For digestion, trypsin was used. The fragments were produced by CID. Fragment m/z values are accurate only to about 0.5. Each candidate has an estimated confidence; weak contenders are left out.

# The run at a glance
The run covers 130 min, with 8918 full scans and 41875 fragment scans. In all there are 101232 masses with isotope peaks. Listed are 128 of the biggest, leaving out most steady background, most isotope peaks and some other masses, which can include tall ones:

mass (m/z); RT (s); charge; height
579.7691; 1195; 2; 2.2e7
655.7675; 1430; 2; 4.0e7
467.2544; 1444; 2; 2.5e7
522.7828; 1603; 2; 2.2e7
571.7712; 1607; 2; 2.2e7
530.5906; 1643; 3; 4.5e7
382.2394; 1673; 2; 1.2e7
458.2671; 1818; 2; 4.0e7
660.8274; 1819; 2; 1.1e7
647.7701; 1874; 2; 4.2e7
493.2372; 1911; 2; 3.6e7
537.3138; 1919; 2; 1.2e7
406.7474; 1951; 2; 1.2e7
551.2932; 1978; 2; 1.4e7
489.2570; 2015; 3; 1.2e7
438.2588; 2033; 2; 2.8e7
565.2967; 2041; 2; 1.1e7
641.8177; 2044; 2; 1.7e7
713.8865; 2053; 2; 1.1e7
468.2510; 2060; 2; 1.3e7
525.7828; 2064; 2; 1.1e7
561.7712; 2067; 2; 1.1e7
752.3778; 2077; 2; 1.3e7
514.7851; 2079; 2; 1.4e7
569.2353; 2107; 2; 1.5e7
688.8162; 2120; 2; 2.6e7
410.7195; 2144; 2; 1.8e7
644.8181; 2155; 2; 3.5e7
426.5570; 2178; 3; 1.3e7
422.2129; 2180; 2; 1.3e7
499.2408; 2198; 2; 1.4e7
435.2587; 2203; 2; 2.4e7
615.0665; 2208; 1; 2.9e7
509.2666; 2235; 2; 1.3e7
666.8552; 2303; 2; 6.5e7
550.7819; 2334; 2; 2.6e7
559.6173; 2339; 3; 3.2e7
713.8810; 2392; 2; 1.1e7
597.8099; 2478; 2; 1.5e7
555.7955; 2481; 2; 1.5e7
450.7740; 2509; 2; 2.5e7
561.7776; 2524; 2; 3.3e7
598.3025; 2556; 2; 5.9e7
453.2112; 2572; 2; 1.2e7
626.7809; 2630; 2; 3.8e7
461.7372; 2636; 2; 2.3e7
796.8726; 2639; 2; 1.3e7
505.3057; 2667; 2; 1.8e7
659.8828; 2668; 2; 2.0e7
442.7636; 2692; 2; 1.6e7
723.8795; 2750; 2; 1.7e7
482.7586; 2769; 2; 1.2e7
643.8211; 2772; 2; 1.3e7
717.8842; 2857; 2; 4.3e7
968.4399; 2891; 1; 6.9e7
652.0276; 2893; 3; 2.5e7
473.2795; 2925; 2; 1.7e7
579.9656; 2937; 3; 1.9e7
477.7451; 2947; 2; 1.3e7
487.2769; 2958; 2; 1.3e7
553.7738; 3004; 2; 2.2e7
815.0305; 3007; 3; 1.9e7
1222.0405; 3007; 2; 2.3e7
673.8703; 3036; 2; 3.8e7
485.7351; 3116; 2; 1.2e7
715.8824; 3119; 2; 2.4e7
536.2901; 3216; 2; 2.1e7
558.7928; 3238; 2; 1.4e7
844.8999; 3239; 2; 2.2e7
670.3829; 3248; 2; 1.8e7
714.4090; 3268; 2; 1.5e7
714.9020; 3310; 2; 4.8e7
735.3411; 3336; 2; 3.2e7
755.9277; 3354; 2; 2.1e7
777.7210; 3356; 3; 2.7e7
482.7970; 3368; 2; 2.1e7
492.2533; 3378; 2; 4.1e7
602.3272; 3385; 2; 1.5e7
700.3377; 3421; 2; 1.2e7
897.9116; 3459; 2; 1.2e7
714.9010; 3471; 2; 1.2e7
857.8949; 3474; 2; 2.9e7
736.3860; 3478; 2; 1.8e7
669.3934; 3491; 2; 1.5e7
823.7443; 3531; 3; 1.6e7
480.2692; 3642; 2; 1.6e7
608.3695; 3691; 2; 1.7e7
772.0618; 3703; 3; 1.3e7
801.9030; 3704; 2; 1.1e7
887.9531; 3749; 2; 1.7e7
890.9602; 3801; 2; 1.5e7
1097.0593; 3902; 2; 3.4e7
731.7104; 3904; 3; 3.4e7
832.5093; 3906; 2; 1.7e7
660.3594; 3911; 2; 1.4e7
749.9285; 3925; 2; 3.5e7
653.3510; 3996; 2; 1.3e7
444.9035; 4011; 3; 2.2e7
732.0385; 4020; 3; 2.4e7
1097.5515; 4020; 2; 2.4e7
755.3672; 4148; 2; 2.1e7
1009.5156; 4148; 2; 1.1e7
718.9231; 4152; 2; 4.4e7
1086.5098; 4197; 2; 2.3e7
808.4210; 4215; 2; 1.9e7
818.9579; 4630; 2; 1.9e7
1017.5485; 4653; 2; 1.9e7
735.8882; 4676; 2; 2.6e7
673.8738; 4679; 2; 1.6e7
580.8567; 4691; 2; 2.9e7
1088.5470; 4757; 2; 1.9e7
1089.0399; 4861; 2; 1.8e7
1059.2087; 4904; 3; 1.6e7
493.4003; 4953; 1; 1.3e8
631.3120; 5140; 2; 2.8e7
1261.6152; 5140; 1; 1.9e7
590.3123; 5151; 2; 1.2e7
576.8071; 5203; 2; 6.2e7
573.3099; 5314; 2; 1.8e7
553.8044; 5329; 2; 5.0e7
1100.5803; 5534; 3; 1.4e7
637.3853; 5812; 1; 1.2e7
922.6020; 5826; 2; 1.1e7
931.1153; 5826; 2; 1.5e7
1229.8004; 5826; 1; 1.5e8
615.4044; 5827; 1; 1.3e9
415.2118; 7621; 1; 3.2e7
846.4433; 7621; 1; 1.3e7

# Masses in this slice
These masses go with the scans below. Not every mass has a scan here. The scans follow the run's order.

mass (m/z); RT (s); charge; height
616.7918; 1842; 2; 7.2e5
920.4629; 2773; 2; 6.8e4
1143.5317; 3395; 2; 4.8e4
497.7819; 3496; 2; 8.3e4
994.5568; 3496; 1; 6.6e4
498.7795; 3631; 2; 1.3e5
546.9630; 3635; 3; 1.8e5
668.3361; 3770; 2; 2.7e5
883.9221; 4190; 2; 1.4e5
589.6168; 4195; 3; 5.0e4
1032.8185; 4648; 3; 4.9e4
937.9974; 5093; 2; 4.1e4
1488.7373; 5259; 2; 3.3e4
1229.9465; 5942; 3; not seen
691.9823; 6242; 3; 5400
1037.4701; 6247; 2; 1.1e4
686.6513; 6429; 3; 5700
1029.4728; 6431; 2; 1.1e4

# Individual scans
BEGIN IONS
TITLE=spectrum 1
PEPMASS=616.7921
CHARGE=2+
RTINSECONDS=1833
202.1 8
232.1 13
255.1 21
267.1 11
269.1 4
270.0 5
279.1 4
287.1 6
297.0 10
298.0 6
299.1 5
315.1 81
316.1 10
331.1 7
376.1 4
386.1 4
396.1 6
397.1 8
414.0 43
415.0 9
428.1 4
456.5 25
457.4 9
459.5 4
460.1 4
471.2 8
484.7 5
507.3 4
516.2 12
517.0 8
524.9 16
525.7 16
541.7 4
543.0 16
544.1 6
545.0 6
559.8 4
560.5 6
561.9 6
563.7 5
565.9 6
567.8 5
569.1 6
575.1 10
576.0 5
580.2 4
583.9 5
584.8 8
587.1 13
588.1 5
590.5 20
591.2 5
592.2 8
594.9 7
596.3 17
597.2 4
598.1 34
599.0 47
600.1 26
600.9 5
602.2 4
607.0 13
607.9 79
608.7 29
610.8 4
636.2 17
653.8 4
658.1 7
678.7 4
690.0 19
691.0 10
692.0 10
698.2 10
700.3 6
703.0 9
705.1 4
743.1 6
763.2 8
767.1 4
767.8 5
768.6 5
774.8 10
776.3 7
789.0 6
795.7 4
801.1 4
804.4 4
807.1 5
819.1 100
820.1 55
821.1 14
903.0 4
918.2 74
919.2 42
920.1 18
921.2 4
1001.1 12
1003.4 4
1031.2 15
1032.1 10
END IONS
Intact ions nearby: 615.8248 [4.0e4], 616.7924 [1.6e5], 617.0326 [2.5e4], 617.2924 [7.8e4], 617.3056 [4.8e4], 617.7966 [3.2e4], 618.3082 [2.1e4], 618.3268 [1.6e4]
Assignment: NSLVEDDEVGR
How sure: 99%
Labelled peaks:
y2 232.1
b3-H2O 297.0
b3 315.1
y3 331.1
a4 386.1
b4-H2O 396.1
b4-NH3 397.1
b4 414.0
b4 iso1 415.0
y4 460.1
y9^2+ 516.2
b5 543.0
b5 iso1 544.1
y5 575.1
y5 iso1 576.0
p-H2O^2+ 607.9
b6 658.1
y6 690.0
y6 iso1 691.0
y7-H2O 801.1
y7 819.1
y7 iso1 820.1
y8 918.2
y8 iso1 919.2
b9 1001.1
y9 1031.2
y9 iso1 1032.1

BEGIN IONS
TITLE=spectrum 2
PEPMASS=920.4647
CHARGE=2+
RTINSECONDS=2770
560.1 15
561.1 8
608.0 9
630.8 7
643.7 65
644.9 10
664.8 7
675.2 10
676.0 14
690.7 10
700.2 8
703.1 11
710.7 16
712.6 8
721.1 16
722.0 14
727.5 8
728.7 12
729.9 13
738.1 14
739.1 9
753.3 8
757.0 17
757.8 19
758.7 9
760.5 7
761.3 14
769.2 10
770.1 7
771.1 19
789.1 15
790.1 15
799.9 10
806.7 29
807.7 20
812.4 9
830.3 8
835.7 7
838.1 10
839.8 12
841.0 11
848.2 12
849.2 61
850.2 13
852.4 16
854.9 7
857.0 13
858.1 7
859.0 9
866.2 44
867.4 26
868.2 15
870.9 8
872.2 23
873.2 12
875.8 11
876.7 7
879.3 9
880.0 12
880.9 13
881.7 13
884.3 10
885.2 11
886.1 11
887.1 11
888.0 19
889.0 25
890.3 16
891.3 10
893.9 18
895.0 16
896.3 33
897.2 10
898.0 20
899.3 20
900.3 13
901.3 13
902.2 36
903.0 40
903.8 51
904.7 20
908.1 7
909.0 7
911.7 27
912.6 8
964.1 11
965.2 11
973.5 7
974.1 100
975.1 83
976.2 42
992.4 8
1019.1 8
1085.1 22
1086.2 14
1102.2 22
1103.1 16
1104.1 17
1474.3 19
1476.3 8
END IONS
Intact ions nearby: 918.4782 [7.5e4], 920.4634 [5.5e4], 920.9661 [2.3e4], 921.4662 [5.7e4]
Assignment: LNVGGPSLQPSDDTGLNR
How sure: 99%
Labelled peaks:
y5 560.1
b7-NH3 or y11^2+ 608.0
y6 675.2
y13^2+ 700.2
b8-NH3 721.1
y14^2+ 728.7
b8 738.1
b8 iso1 739.1
y7 790.1
b9-H2O 848.2
b9-NH3 849.2
b9-NH3 iso1 850.2
y17-H2O^2+ 854.9
b9 866.2
y9 974.1
y10 1102.2
y10 iso1 1103.1

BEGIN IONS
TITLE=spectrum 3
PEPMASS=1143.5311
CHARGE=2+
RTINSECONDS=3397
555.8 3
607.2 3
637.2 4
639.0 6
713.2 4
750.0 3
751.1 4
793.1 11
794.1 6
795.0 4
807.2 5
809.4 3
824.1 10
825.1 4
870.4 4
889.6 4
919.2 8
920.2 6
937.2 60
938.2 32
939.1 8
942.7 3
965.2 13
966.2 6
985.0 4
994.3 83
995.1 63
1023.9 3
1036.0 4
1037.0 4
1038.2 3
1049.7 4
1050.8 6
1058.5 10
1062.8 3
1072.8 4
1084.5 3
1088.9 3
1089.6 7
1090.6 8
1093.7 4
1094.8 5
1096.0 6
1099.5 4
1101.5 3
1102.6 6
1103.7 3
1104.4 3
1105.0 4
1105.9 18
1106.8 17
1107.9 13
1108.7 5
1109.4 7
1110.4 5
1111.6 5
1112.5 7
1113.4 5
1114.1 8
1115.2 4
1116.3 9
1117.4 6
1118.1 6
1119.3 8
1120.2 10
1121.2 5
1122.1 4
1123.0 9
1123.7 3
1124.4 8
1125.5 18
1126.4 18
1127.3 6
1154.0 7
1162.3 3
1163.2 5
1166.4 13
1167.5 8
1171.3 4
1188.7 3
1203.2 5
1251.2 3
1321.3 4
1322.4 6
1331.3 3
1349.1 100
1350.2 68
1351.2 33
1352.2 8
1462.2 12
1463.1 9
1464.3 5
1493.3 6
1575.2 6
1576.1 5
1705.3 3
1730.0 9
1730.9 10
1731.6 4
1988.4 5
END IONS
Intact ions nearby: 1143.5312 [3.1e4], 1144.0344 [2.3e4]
Assignment: GLQPGEELLPESAGDGEAEMTR
How sure: 99%
Labelled peaks:
y5 607.2
y7 793.1
y7 iso1 794.1
b8-NH3 807.2
b8 824.1
b8 iso1 825.1
b9-H2O 919.2
b9 937.2
b9 iso1 938.2
y9 965.2
y9 iso1 966.2
y19^2+ 994.3
y20^2+ 1058.5
y21-H2O^2+ 1105.9
y11 1123.0
b11 1163.2
b13 1321.3
y13-H2O 1331.3
y13 1349.1
y13 iso1 1350.2
y14 1462.2
y14 iso1 1463.1

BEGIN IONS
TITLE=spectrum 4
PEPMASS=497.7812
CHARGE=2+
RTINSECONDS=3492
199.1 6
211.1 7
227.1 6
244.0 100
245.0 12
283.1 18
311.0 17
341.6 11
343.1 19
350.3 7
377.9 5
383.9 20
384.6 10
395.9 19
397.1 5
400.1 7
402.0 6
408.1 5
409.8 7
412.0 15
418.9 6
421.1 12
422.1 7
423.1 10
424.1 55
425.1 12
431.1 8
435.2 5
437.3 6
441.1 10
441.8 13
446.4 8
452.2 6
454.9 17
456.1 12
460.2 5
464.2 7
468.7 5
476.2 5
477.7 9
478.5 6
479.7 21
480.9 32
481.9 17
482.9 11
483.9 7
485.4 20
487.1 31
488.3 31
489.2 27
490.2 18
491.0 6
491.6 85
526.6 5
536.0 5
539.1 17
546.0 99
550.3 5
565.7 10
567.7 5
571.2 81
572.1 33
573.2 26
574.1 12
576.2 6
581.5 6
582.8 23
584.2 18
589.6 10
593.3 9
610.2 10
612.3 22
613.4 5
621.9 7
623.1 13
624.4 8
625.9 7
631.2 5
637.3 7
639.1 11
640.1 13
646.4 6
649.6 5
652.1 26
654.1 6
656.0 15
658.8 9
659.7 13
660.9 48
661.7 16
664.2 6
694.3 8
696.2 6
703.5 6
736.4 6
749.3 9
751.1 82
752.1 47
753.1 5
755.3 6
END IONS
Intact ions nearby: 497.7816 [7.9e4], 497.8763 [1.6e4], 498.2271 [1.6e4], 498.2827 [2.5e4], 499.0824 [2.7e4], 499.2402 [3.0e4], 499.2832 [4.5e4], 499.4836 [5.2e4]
Assignment: (pyro)-QQALDLVPK
How sure: 95%
Labelled peaks:
y2 244.0
a3 283.1
b3 311.0
y3 343.1
b4 424.1
b4 iso1 425.1
b5 539.1
y5 571.2
y5 iso1 572.1
y7 755.3

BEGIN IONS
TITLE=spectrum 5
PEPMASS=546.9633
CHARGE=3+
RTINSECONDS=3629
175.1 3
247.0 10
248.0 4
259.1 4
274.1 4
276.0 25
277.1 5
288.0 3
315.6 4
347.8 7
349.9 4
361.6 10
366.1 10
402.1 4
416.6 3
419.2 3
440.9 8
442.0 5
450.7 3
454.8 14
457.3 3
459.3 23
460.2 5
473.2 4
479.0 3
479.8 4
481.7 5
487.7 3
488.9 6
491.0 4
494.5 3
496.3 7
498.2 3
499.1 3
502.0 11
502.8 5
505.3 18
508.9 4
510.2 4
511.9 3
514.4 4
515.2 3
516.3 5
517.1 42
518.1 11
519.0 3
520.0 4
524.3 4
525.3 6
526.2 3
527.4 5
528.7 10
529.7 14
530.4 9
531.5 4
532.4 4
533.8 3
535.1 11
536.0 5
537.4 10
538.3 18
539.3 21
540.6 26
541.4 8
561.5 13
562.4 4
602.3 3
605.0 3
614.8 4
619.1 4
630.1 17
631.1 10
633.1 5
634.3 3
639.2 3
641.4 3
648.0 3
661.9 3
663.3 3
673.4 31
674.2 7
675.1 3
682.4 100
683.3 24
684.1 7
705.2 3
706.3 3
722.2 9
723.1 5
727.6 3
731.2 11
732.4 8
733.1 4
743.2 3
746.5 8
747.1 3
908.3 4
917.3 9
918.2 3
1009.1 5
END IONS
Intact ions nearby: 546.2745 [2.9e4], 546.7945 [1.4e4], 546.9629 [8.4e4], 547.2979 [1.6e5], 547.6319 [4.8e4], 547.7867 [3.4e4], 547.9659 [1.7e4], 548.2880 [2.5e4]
Assignment: FQPHLVWTLDQVR
How sure: 99%
Labelled peaks:
y2 274.1
b2 276.0
b6^2+ 361.6
y6^2+ 366.1
y3 402.1
b7^2+ 454.8
y7^2+ 459.3
b8^2+ 505.3
b4 510.2
y4 517.1
y4 iso1 518.1
b9^2+ 561.5
y5 630.1
y11-H2O^2+ 673.4
y11^2+ 682.4
b6 722.2
b6 iso1 723.1
y6 731.2
y12^2+ 746.5
b7 908.3
y7 917.3
y7 iso1 918.2

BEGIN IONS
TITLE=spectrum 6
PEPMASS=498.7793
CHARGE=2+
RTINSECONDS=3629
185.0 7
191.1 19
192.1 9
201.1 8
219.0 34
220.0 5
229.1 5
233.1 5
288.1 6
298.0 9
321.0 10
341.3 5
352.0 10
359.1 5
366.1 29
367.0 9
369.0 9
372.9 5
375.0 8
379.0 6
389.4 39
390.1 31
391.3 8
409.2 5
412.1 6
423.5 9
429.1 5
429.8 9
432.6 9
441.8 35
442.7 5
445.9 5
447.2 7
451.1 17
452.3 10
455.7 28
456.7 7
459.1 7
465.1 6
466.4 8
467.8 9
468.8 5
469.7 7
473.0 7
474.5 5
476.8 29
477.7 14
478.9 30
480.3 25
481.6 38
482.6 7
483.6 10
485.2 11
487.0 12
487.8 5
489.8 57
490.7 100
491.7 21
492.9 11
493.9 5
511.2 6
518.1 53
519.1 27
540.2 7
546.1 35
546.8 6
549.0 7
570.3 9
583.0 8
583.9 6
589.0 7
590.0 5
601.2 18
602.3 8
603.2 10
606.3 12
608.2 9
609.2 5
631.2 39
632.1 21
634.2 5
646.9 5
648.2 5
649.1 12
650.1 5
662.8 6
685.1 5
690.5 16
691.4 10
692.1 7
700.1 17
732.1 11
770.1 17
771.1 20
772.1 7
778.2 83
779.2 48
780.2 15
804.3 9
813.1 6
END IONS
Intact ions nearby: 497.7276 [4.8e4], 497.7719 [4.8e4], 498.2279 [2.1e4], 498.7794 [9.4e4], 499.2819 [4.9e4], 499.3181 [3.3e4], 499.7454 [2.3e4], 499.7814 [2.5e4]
Assignment: FAFLETIR
How sure: 99%
Labelled peaks:
a2 191.1
b2-H2O 201.1
b2 219.0
y2 288.1
b3 366.1
b3 iso1 367.0
y3 or y6^2+ 389.4
p-H2O^2+ 489.8
p-NH3^2+ 490.7
y4 518.1
b5 608.2
y5 631.2
y6 778.2
y6 iso1 779.2
b7-H2O 804.3

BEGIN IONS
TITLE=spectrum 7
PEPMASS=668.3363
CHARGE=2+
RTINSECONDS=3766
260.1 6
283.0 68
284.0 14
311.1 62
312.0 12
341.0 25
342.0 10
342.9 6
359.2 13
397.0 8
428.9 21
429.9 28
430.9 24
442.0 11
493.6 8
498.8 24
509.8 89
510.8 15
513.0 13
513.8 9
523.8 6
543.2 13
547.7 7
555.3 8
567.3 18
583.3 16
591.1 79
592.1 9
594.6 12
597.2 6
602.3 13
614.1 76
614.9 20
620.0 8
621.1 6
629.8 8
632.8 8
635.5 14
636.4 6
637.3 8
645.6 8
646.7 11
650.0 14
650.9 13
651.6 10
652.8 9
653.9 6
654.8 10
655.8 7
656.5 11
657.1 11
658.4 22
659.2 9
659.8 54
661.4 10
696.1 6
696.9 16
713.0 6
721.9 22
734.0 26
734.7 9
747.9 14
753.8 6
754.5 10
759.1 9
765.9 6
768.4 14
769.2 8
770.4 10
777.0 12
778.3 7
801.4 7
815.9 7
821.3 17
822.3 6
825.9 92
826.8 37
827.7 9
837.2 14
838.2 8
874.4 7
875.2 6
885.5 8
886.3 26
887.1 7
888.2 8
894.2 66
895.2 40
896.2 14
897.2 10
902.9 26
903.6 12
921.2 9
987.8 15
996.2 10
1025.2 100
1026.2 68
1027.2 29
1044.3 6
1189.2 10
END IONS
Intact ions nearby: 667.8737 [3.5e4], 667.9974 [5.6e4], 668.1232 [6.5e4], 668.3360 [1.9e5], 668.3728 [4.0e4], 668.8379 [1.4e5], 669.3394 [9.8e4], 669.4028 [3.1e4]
Assignment: FYMGDSYIVLK
How sure: 99%
Labelled peaks:
y2 260.1
a2 283.0
b2 311.1
y3-H2O 341.0
y3 359.2
b3 442.0
y9^2+ 513.0
y10^2+ 594.6
b5 614.1
b5 iso1 614.9
p-H2O^2+ 659.2
y7 837.2
y7 iso1 838.2
y8 894.2
y8 iso1 895.2
y9 1025.2
y9 iso1 1026.2
b10 1189.2

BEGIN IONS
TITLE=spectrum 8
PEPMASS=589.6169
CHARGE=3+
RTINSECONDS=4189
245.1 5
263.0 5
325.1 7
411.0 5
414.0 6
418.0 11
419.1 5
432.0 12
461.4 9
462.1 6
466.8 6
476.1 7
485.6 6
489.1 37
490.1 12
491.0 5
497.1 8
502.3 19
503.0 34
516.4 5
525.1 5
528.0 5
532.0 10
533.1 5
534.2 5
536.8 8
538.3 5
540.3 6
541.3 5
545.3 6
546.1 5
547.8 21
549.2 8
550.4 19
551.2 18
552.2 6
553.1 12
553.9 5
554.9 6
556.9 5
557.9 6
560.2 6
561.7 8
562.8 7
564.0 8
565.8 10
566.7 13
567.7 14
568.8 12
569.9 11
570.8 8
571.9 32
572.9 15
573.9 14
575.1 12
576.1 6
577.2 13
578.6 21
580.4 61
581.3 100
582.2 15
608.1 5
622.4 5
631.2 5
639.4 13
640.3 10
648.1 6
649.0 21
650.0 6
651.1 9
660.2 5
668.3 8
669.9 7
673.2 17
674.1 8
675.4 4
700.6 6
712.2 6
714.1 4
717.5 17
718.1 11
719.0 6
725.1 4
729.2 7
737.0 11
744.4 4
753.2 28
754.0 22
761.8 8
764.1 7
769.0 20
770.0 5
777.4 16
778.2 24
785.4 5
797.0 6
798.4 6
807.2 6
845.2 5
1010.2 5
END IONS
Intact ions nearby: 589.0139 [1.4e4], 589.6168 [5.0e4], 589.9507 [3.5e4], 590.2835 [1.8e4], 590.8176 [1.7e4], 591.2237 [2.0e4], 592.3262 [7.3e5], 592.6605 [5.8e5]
Assignment: LVVVDFTASWC(cam)GPC(cam)R
How sure: 90%
Labelled peaks:
b4 411.0
y6^2+ 418.0
y3 432.0
y7^2+ 461.4
y4 489.1
y4 iso1 490.1
y8^2+ 497.1
y9^2+ 547.8
y5 649.0
y5 iso1 650.0
b6 673.2
b6 iso1 674.1
b8 845.2

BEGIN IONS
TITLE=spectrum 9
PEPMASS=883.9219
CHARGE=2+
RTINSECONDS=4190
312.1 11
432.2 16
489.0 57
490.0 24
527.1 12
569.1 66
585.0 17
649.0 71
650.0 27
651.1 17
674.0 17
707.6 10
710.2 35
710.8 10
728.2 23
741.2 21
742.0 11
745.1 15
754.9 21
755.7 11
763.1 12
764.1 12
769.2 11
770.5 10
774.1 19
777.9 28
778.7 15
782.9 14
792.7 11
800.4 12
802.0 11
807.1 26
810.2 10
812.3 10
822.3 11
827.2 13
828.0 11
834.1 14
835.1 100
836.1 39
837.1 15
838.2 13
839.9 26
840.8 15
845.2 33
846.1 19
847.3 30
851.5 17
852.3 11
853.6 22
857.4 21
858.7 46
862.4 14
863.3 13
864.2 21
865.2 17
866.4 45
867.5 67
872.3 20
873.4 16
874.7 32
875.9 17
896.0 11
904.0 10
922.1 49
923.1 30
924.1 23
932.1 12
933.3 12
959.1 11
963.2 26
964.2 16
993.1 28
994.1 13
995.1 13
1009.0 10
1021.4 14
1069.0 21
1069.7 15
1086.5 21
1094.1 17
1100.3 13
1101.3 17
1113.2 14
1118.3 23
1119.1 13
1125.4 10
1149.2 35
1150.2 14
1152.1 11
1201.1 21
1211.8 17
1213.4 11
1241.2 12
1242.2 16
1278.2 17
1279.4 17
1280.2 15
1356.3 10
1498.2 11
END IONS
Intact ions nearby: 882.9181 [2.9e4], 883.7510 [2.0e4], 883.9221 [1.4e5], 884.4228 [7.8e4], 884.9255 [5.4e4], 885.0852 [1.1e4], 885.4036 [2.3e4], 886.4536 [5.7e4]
The same neutral mass as scan 8, in a different charge state and at about the same time. The peaks in common include that scan's b8, y4 and y5.
Assignment: LVVVDFTASWC(cam)GPC(cam)R
How sure: 99%
Labelled peaks:
b3 312.1
y4 489.0
y4 iso1 490.0
y5 649.0
y5 iso1 650.0
y12^2+ 728.2
b7 774.1
y14^2+ or b8-H2O 827.2
y6 835.1
y6 iso1 836.1
b8 845.2
b8 iso1 846.1
p-H2O^2+ 874.7
y7 922.1
y7 iso1 923.1
y8 993.1
y8 iso1 994.1
y9 1094.1
b10 1118.3
b10 iso1 1119.1
y10 1241.2
y11 1356.3

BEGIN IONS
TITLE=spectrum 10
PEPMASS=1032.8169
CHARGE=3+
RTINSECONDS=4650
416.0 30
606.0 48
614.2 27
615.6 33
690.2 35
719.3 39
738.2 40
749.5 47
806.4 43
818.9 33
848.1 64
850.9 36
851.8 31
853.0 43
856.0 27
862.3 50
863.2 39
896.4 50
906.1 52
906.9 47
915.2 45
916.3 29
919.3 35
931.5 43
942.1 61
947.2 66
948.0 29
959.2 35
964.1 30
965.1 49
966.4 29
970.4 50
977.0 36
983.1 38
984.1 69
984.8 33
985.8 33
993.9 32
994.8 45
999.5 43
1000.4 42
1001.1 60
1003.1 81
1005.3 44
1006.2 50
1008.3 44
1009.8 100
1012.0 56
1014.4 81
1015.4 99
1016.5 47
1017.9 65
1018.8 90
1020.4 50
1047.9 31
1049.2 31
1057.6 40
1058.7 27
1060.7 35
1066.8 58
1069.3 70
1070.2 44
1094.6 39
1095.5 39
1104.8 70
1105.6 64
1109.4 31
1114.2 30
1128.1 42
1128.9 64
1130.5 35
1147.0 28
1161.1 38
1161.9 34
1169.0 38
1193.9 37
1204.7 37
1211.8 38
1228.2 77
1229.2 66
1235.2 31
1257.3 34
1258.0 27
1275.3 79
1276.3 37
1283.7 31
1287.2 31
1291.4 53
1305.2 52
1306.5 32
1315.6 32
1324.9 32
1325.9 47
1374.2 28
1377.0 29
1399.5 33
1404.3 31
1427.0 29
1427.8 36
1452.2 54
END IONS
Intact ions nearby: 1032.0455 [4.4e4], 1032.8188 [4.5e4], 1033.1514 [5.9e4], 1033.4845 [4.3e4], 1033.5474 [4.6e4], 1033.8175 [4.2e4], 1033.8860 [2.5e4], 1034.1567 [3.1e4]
Assignment: NEGFVEVLAAQQSPENPNWFQGTADAVR with a sodium ion in place of a proton (+21.982 Da) (unlocalised)
How sure: 35%
Other contenders: something else - 65%
Labelled peaks:
y6-H2O 614.2
y15^2+ 862.3
y16^2+ 906.1
b21^2+ 1204.7
b23^2+ 1283.7
b25^2+ 1377.0
y26^2+ 1427.0

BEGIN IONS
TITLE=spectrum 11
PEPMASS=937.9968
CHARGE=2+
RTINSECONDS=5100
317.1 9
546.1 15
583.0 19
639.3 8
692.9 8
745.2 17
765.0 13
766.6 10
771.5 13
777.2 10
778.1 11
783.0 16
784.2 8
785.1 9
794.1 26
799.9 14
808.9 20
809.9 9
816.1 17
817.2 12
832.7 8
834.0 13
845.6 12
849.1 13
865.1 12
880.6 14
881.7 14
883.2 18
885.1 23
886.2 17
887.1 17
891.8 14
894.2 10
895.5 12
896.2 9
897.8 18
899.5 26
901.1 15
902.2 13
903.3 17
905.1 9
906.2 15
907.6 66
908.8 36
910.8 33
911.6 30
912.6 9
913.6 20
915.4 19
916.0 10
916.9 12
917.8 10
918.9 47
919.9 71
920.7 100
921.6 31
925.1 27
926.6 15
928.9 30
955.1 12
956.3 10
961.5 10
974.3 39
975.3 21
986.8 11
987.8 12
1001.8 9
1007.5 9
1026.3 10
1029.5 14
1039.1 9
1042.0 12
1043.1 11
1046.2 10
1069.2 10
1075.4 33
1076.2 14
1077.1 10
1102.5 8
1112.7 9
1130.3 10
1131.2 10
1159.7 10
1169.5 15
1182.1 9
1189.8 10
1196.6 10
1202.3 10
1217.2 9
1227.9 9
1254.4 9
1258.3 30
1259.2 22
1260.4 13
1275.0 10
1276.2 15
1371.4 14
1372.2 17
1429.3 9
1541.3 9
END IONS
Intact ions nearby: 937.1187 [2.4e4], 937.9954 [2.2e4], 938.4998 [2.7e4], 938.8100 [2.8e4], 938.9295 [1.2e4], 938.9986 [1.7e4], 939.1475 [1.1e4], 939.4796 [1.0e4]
Assignment: ENLFIGNISAAAEVLEGK
How sure: 90%
Labelled peaks:
y7 745.2
b8-H2O 883.2
p-H2O^2+ 928.9
y10 974.3
y10 iso1 975.3
b11 1130.3

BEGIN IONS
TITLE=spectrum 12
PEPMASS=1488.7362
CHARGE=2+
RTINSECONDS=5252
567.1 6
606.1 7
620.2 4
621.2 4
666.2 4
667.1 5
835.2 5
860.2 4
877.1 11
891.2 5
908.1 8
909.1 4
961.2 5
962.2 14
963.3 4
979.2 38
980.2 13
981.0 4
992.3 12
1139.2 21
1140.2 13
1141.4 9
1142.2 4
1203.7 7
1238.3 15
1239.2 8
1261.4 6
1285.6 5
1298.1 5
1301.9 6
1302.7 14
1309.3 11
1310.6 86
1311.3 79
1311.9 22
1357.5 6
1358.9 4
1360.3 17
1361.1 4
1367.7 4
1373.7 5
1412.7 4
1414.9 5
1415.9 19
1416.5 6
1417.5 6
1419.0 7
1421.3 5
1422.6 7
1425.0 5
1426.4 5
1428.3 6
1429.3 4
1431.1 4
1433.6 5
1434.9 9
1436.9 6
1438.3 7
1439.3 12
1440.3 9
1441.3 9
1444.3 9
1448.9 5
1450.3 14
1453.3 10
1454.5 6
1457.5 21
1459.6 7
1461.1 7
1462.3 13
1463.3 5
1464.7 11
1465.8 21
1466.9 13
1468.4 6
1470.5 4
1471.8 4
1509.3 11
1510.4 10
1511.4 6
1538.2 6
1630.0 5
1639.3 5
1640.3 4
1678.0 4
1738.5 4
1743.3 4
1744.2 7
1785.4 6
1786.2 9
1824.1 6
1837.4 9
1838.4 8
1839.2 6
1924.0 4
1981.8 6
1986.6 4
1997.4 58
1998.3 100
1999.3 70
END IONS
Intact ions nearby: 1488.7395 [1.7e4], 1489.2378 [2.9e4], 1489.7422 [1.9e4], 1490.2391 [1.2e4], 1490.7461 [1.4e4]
Assignment: AGEVPLVGNAAPDFEAEAVFDQEFINVK
How sure: 99%
Labelled peaks:
b6 567.1
y5 620.2
b7 666.2
y7-NH3 860.2
y7 877.1
b10-NH3 891.2
b10 908.1
b10 iso1 909.1
b11-H2O 961.2
b11-NH3 962.2
b11-NH3 iso1 963.3
b11 979.2
b11 iso1 980.2
y8 992.3
y9 1139.2
y9 iso1 1140.2
y10 1238.3
y10 iso1 1239.2
y11 1309.3
y24^2+ 1310.6
y25^2+ 1360.3
y12 1438.3
b15-NH3 1450.3
y27^2+ 1453.3
y13 1509.3
y13 iso1 1510.4
b18 1738.5

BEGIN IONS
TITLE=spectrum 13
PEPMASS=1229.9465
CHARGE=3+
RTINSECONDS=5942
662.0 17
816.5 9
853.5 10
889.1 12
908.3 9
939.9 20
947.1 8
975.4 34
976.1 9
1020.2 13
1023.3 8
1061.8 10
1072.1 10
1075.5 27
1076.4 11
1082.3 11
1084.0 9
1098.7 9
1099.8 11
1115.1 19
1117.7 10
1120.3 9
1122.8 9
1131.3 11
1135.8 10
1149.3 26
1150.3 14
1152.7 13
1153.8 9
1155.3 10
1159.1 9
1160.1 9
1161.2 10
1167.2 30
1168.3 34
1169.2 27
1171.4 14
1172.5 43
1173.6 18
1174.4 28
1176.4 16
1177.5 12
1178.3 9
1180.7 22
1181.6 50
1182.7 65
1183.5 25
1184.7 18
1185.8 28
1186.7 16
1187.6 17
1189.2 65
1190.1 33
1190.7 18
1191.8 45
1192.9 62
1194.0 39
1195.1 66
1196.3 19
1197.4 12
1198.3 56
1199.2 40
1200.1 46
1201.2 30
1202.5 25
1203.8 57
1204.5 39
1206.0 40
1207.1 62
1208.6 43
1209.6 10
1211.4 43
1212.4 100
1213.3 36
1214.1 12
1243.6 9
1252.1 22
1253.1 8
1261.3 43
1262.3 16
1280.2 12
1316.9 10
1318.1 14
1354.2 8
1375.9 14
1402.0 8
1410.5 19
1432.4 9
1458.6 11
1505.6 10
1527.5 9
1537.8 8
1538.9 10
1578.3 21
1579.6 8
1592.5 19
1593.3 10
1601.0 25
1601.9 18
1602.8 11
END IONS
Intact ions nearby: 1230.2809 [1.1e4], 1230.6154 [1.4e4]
Assignment: STADIPWVALIGQSVSIATAQSGNAGSENSLETAWR
How sure: 90%
Labelled peaks:
y18^2+ 939.9
y19^2+ 975.4
y21^2+ 1075.5
b25-H2O^2+ 1211.4
y25^2+ 1261.3
b15 1538.9
b32^2+ 1578.3
y31^2+ 1601.0

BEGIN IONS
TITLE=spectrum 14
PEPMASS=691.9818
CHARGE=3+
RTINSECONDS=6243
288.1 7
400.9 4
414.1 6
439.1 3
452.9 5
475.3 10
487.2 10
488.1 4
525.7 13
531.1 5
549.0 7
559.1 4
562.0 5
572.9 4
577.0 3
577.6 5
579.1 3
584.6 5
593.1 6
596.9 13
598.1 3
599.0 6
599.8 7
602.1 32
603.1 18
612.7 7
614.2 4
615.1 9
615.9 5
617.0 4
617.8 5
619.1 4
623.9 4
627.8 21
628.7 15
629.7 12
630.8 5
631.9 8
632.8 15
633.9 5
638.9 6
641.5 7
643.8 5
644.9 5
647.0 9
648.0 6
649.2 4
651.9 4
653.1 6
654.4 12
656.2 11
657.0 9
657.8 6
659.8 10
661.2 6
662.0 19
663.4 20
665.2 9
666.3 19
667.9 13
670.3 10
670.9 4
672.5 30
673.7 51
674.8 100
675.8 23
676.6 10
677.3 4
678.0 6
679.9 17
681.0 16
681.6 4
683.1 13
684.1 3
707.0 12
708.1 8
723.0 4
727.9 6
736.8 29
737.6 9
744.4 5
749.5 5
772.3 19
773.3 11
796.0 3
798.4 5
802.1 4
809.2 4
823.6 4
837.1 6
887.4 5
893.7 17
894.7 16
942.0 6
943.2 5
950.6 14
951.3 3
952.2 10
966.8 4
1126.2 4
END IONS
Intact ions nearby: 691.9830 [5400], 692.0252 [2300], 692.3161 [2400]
Assignment: (ac)-MEDLMSQFTM(ox)LSDQALR
How sure: 99%
Labelled peaks:
y2 288.1
y8^2+ 475.3
y4 487.2
y4 iso1 488.1
y9^2+ 525.7
y5 602.1
b10-H2O^2+ 627.8
y11^2+ 663.4
y12^2+ 707.0
b12^2+ 736.8
y13^2+ 772.3
b15^2+ 893.7
b16^2+ 950.6

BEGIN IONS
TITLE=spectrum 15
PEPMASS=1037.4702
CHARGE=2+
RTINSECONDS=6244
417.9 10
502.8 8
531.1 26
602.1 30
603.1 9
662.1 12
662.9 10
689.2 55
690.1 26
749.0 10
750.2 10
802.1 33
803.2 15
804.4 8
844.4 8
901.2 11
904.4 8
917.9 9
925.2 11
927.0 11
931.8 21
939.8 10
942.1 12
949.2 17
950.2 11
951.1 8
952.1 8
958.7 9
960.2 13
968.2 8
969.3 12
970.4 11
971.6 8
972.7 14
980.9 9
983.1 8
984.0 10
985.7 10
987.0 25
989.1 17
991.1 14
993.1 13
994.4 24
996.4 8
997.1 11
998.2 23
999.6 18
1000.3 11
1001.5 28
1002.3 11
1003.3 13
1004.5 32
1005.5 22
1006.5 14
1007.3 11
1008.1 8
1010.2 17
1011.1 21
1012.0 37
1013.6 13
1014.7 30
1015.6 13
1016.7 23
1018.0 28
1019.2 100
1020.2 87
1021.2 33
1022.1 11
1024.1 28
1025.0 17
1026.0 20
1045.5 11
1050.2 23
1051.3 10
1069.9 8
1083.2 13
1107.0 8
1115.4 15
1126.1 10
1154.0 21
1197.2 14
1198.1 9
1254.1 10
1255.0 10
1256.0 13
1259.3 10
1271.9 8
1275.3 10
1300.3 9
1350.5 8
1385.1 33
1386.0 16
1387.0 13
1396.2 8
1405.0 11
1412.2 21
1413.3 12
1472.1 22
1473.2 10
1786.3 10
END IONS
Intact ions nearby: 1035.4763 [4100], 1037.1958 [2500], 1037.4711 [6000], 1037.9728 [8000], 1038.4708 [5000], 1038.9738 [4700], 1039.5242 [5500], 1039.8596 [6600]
Assignment: (ac)-MEDLMSQFTM(ox)LSDQALR
How sure: 99%
Labelled peaks:
b3 417.9
a4 502.8
b4 531.1
y5 602.1
y5 iso1 603.1
b5 662.1
y6 689.2
y6 iso1 690.1
b6 749.0
y7 802.1
y7 iso1 803.2
y8 949.2
y8 iso1 950.2
b8 1024.1
b8 iso1 1025.0
y9 1050.2
y9 iso1 1051.3
b9-H2O 1107.0
y10 1197.2
y10 iso1 1198.1
b10-H2O 1254.1
b11 1385.1
b11 iso1 1386.0
b15 1786.3

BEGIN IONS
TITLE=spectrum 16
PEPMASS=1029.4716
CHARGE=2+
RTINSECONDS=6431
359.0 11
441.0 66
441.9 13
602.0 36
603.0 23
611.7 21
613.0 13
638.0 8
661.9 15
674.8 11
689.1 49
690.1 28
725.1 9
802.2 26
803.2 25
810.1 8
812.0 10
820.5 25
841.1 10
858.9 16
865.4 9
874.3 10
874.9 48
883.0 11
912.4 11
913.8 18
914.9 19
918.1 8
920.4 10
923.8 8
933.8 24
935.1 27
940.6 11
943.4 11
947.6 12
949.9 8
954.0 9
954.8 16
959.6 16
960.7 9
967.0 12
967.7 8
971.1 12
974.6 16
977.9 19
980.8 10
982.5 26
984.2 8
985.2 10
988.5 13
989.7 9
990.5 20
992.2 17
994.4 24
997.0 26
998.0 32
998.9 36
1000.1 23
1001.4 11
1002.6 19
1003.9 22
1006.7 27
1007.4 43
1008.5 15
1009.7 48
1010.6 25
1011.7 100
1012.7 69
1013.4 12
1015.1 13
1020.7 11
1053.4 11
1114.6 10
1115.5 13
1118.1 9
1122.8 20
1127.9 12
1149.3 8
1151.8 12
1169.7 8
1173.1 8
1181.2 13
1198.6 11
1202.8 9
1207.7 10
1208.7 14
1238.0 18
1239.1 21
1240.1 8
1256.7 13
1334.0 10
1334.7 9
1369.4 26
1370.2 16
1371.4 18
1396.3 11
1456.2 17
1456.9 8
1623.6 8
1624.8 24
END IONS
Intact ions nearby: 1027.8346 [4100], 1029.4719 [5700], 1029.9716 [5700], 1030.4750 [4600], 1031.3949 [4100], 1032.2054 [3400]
Relative to scan 15, the neutral mass is about 16.00 Da lighter. Recurring here: that scan's b5, y5, y6 and y7. Moved by the same mass: scan 15's b11 to 1369.4.
Assignment: (ac)-MEDLMSQFTMLSDQALR
How sure: 98%
Labelled peaks:
y3 359.0
y5 602.0
b5 661.9
y6 689.1
y6 iso1 690.1
y7 802.2
b11 1369.4
b11 iso1 1370.2
y12 1396.3
y14-NH3 1623.6

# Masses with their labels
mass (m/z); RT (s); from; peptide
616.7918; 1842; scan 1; NSLVEDDEVGR
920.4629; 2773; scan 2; LNVGGPSLQPSDDTGLNR
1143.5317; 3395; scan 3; GLQPGEELLPESAGDGEAEMTR
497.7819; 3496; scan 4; (pyro)-QQALDLVPK
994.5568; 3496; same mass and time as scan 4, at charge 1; (pyro)-QQALDLVPK
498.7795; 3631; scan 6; FAFLETIR
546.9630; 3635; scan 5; FQPHLVWTLDQVR
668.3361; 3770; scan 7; FYMGDSYIVLK
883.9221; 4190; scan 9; LVVVDFTASWC(cam)GPC(cam)R
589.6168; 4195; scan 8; LVVVDFTASWC(cam)GPC(cam)R
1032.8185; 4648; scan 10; NEGFVEVLAAQQSPENPNWFQGTADAVR with a sodium ion in place of a proton (+21.982 Da); the site is not settled (only a guess)
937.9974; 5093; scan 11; ENLFIGNISAAAEVLEGK
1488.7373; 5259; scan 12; AGEVPLVGNAAPDFEAEAVFDQEFINVK
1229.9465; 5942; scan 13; STADIPWVALIGQSVSIATAQSGNAGSENSLETAWR
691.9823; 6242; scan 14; (ac)-MEDLMSQFTM(ox)LSDQALR
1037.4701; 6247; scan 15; (ac)-MEDLMSQFTM(ox)LSDQALR
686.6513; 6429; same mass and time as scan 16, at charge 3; (ac)-MEDLMSQFTMLSDQALR
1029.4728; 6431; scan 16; (ac)-MEDLMSQFTMLSDQALR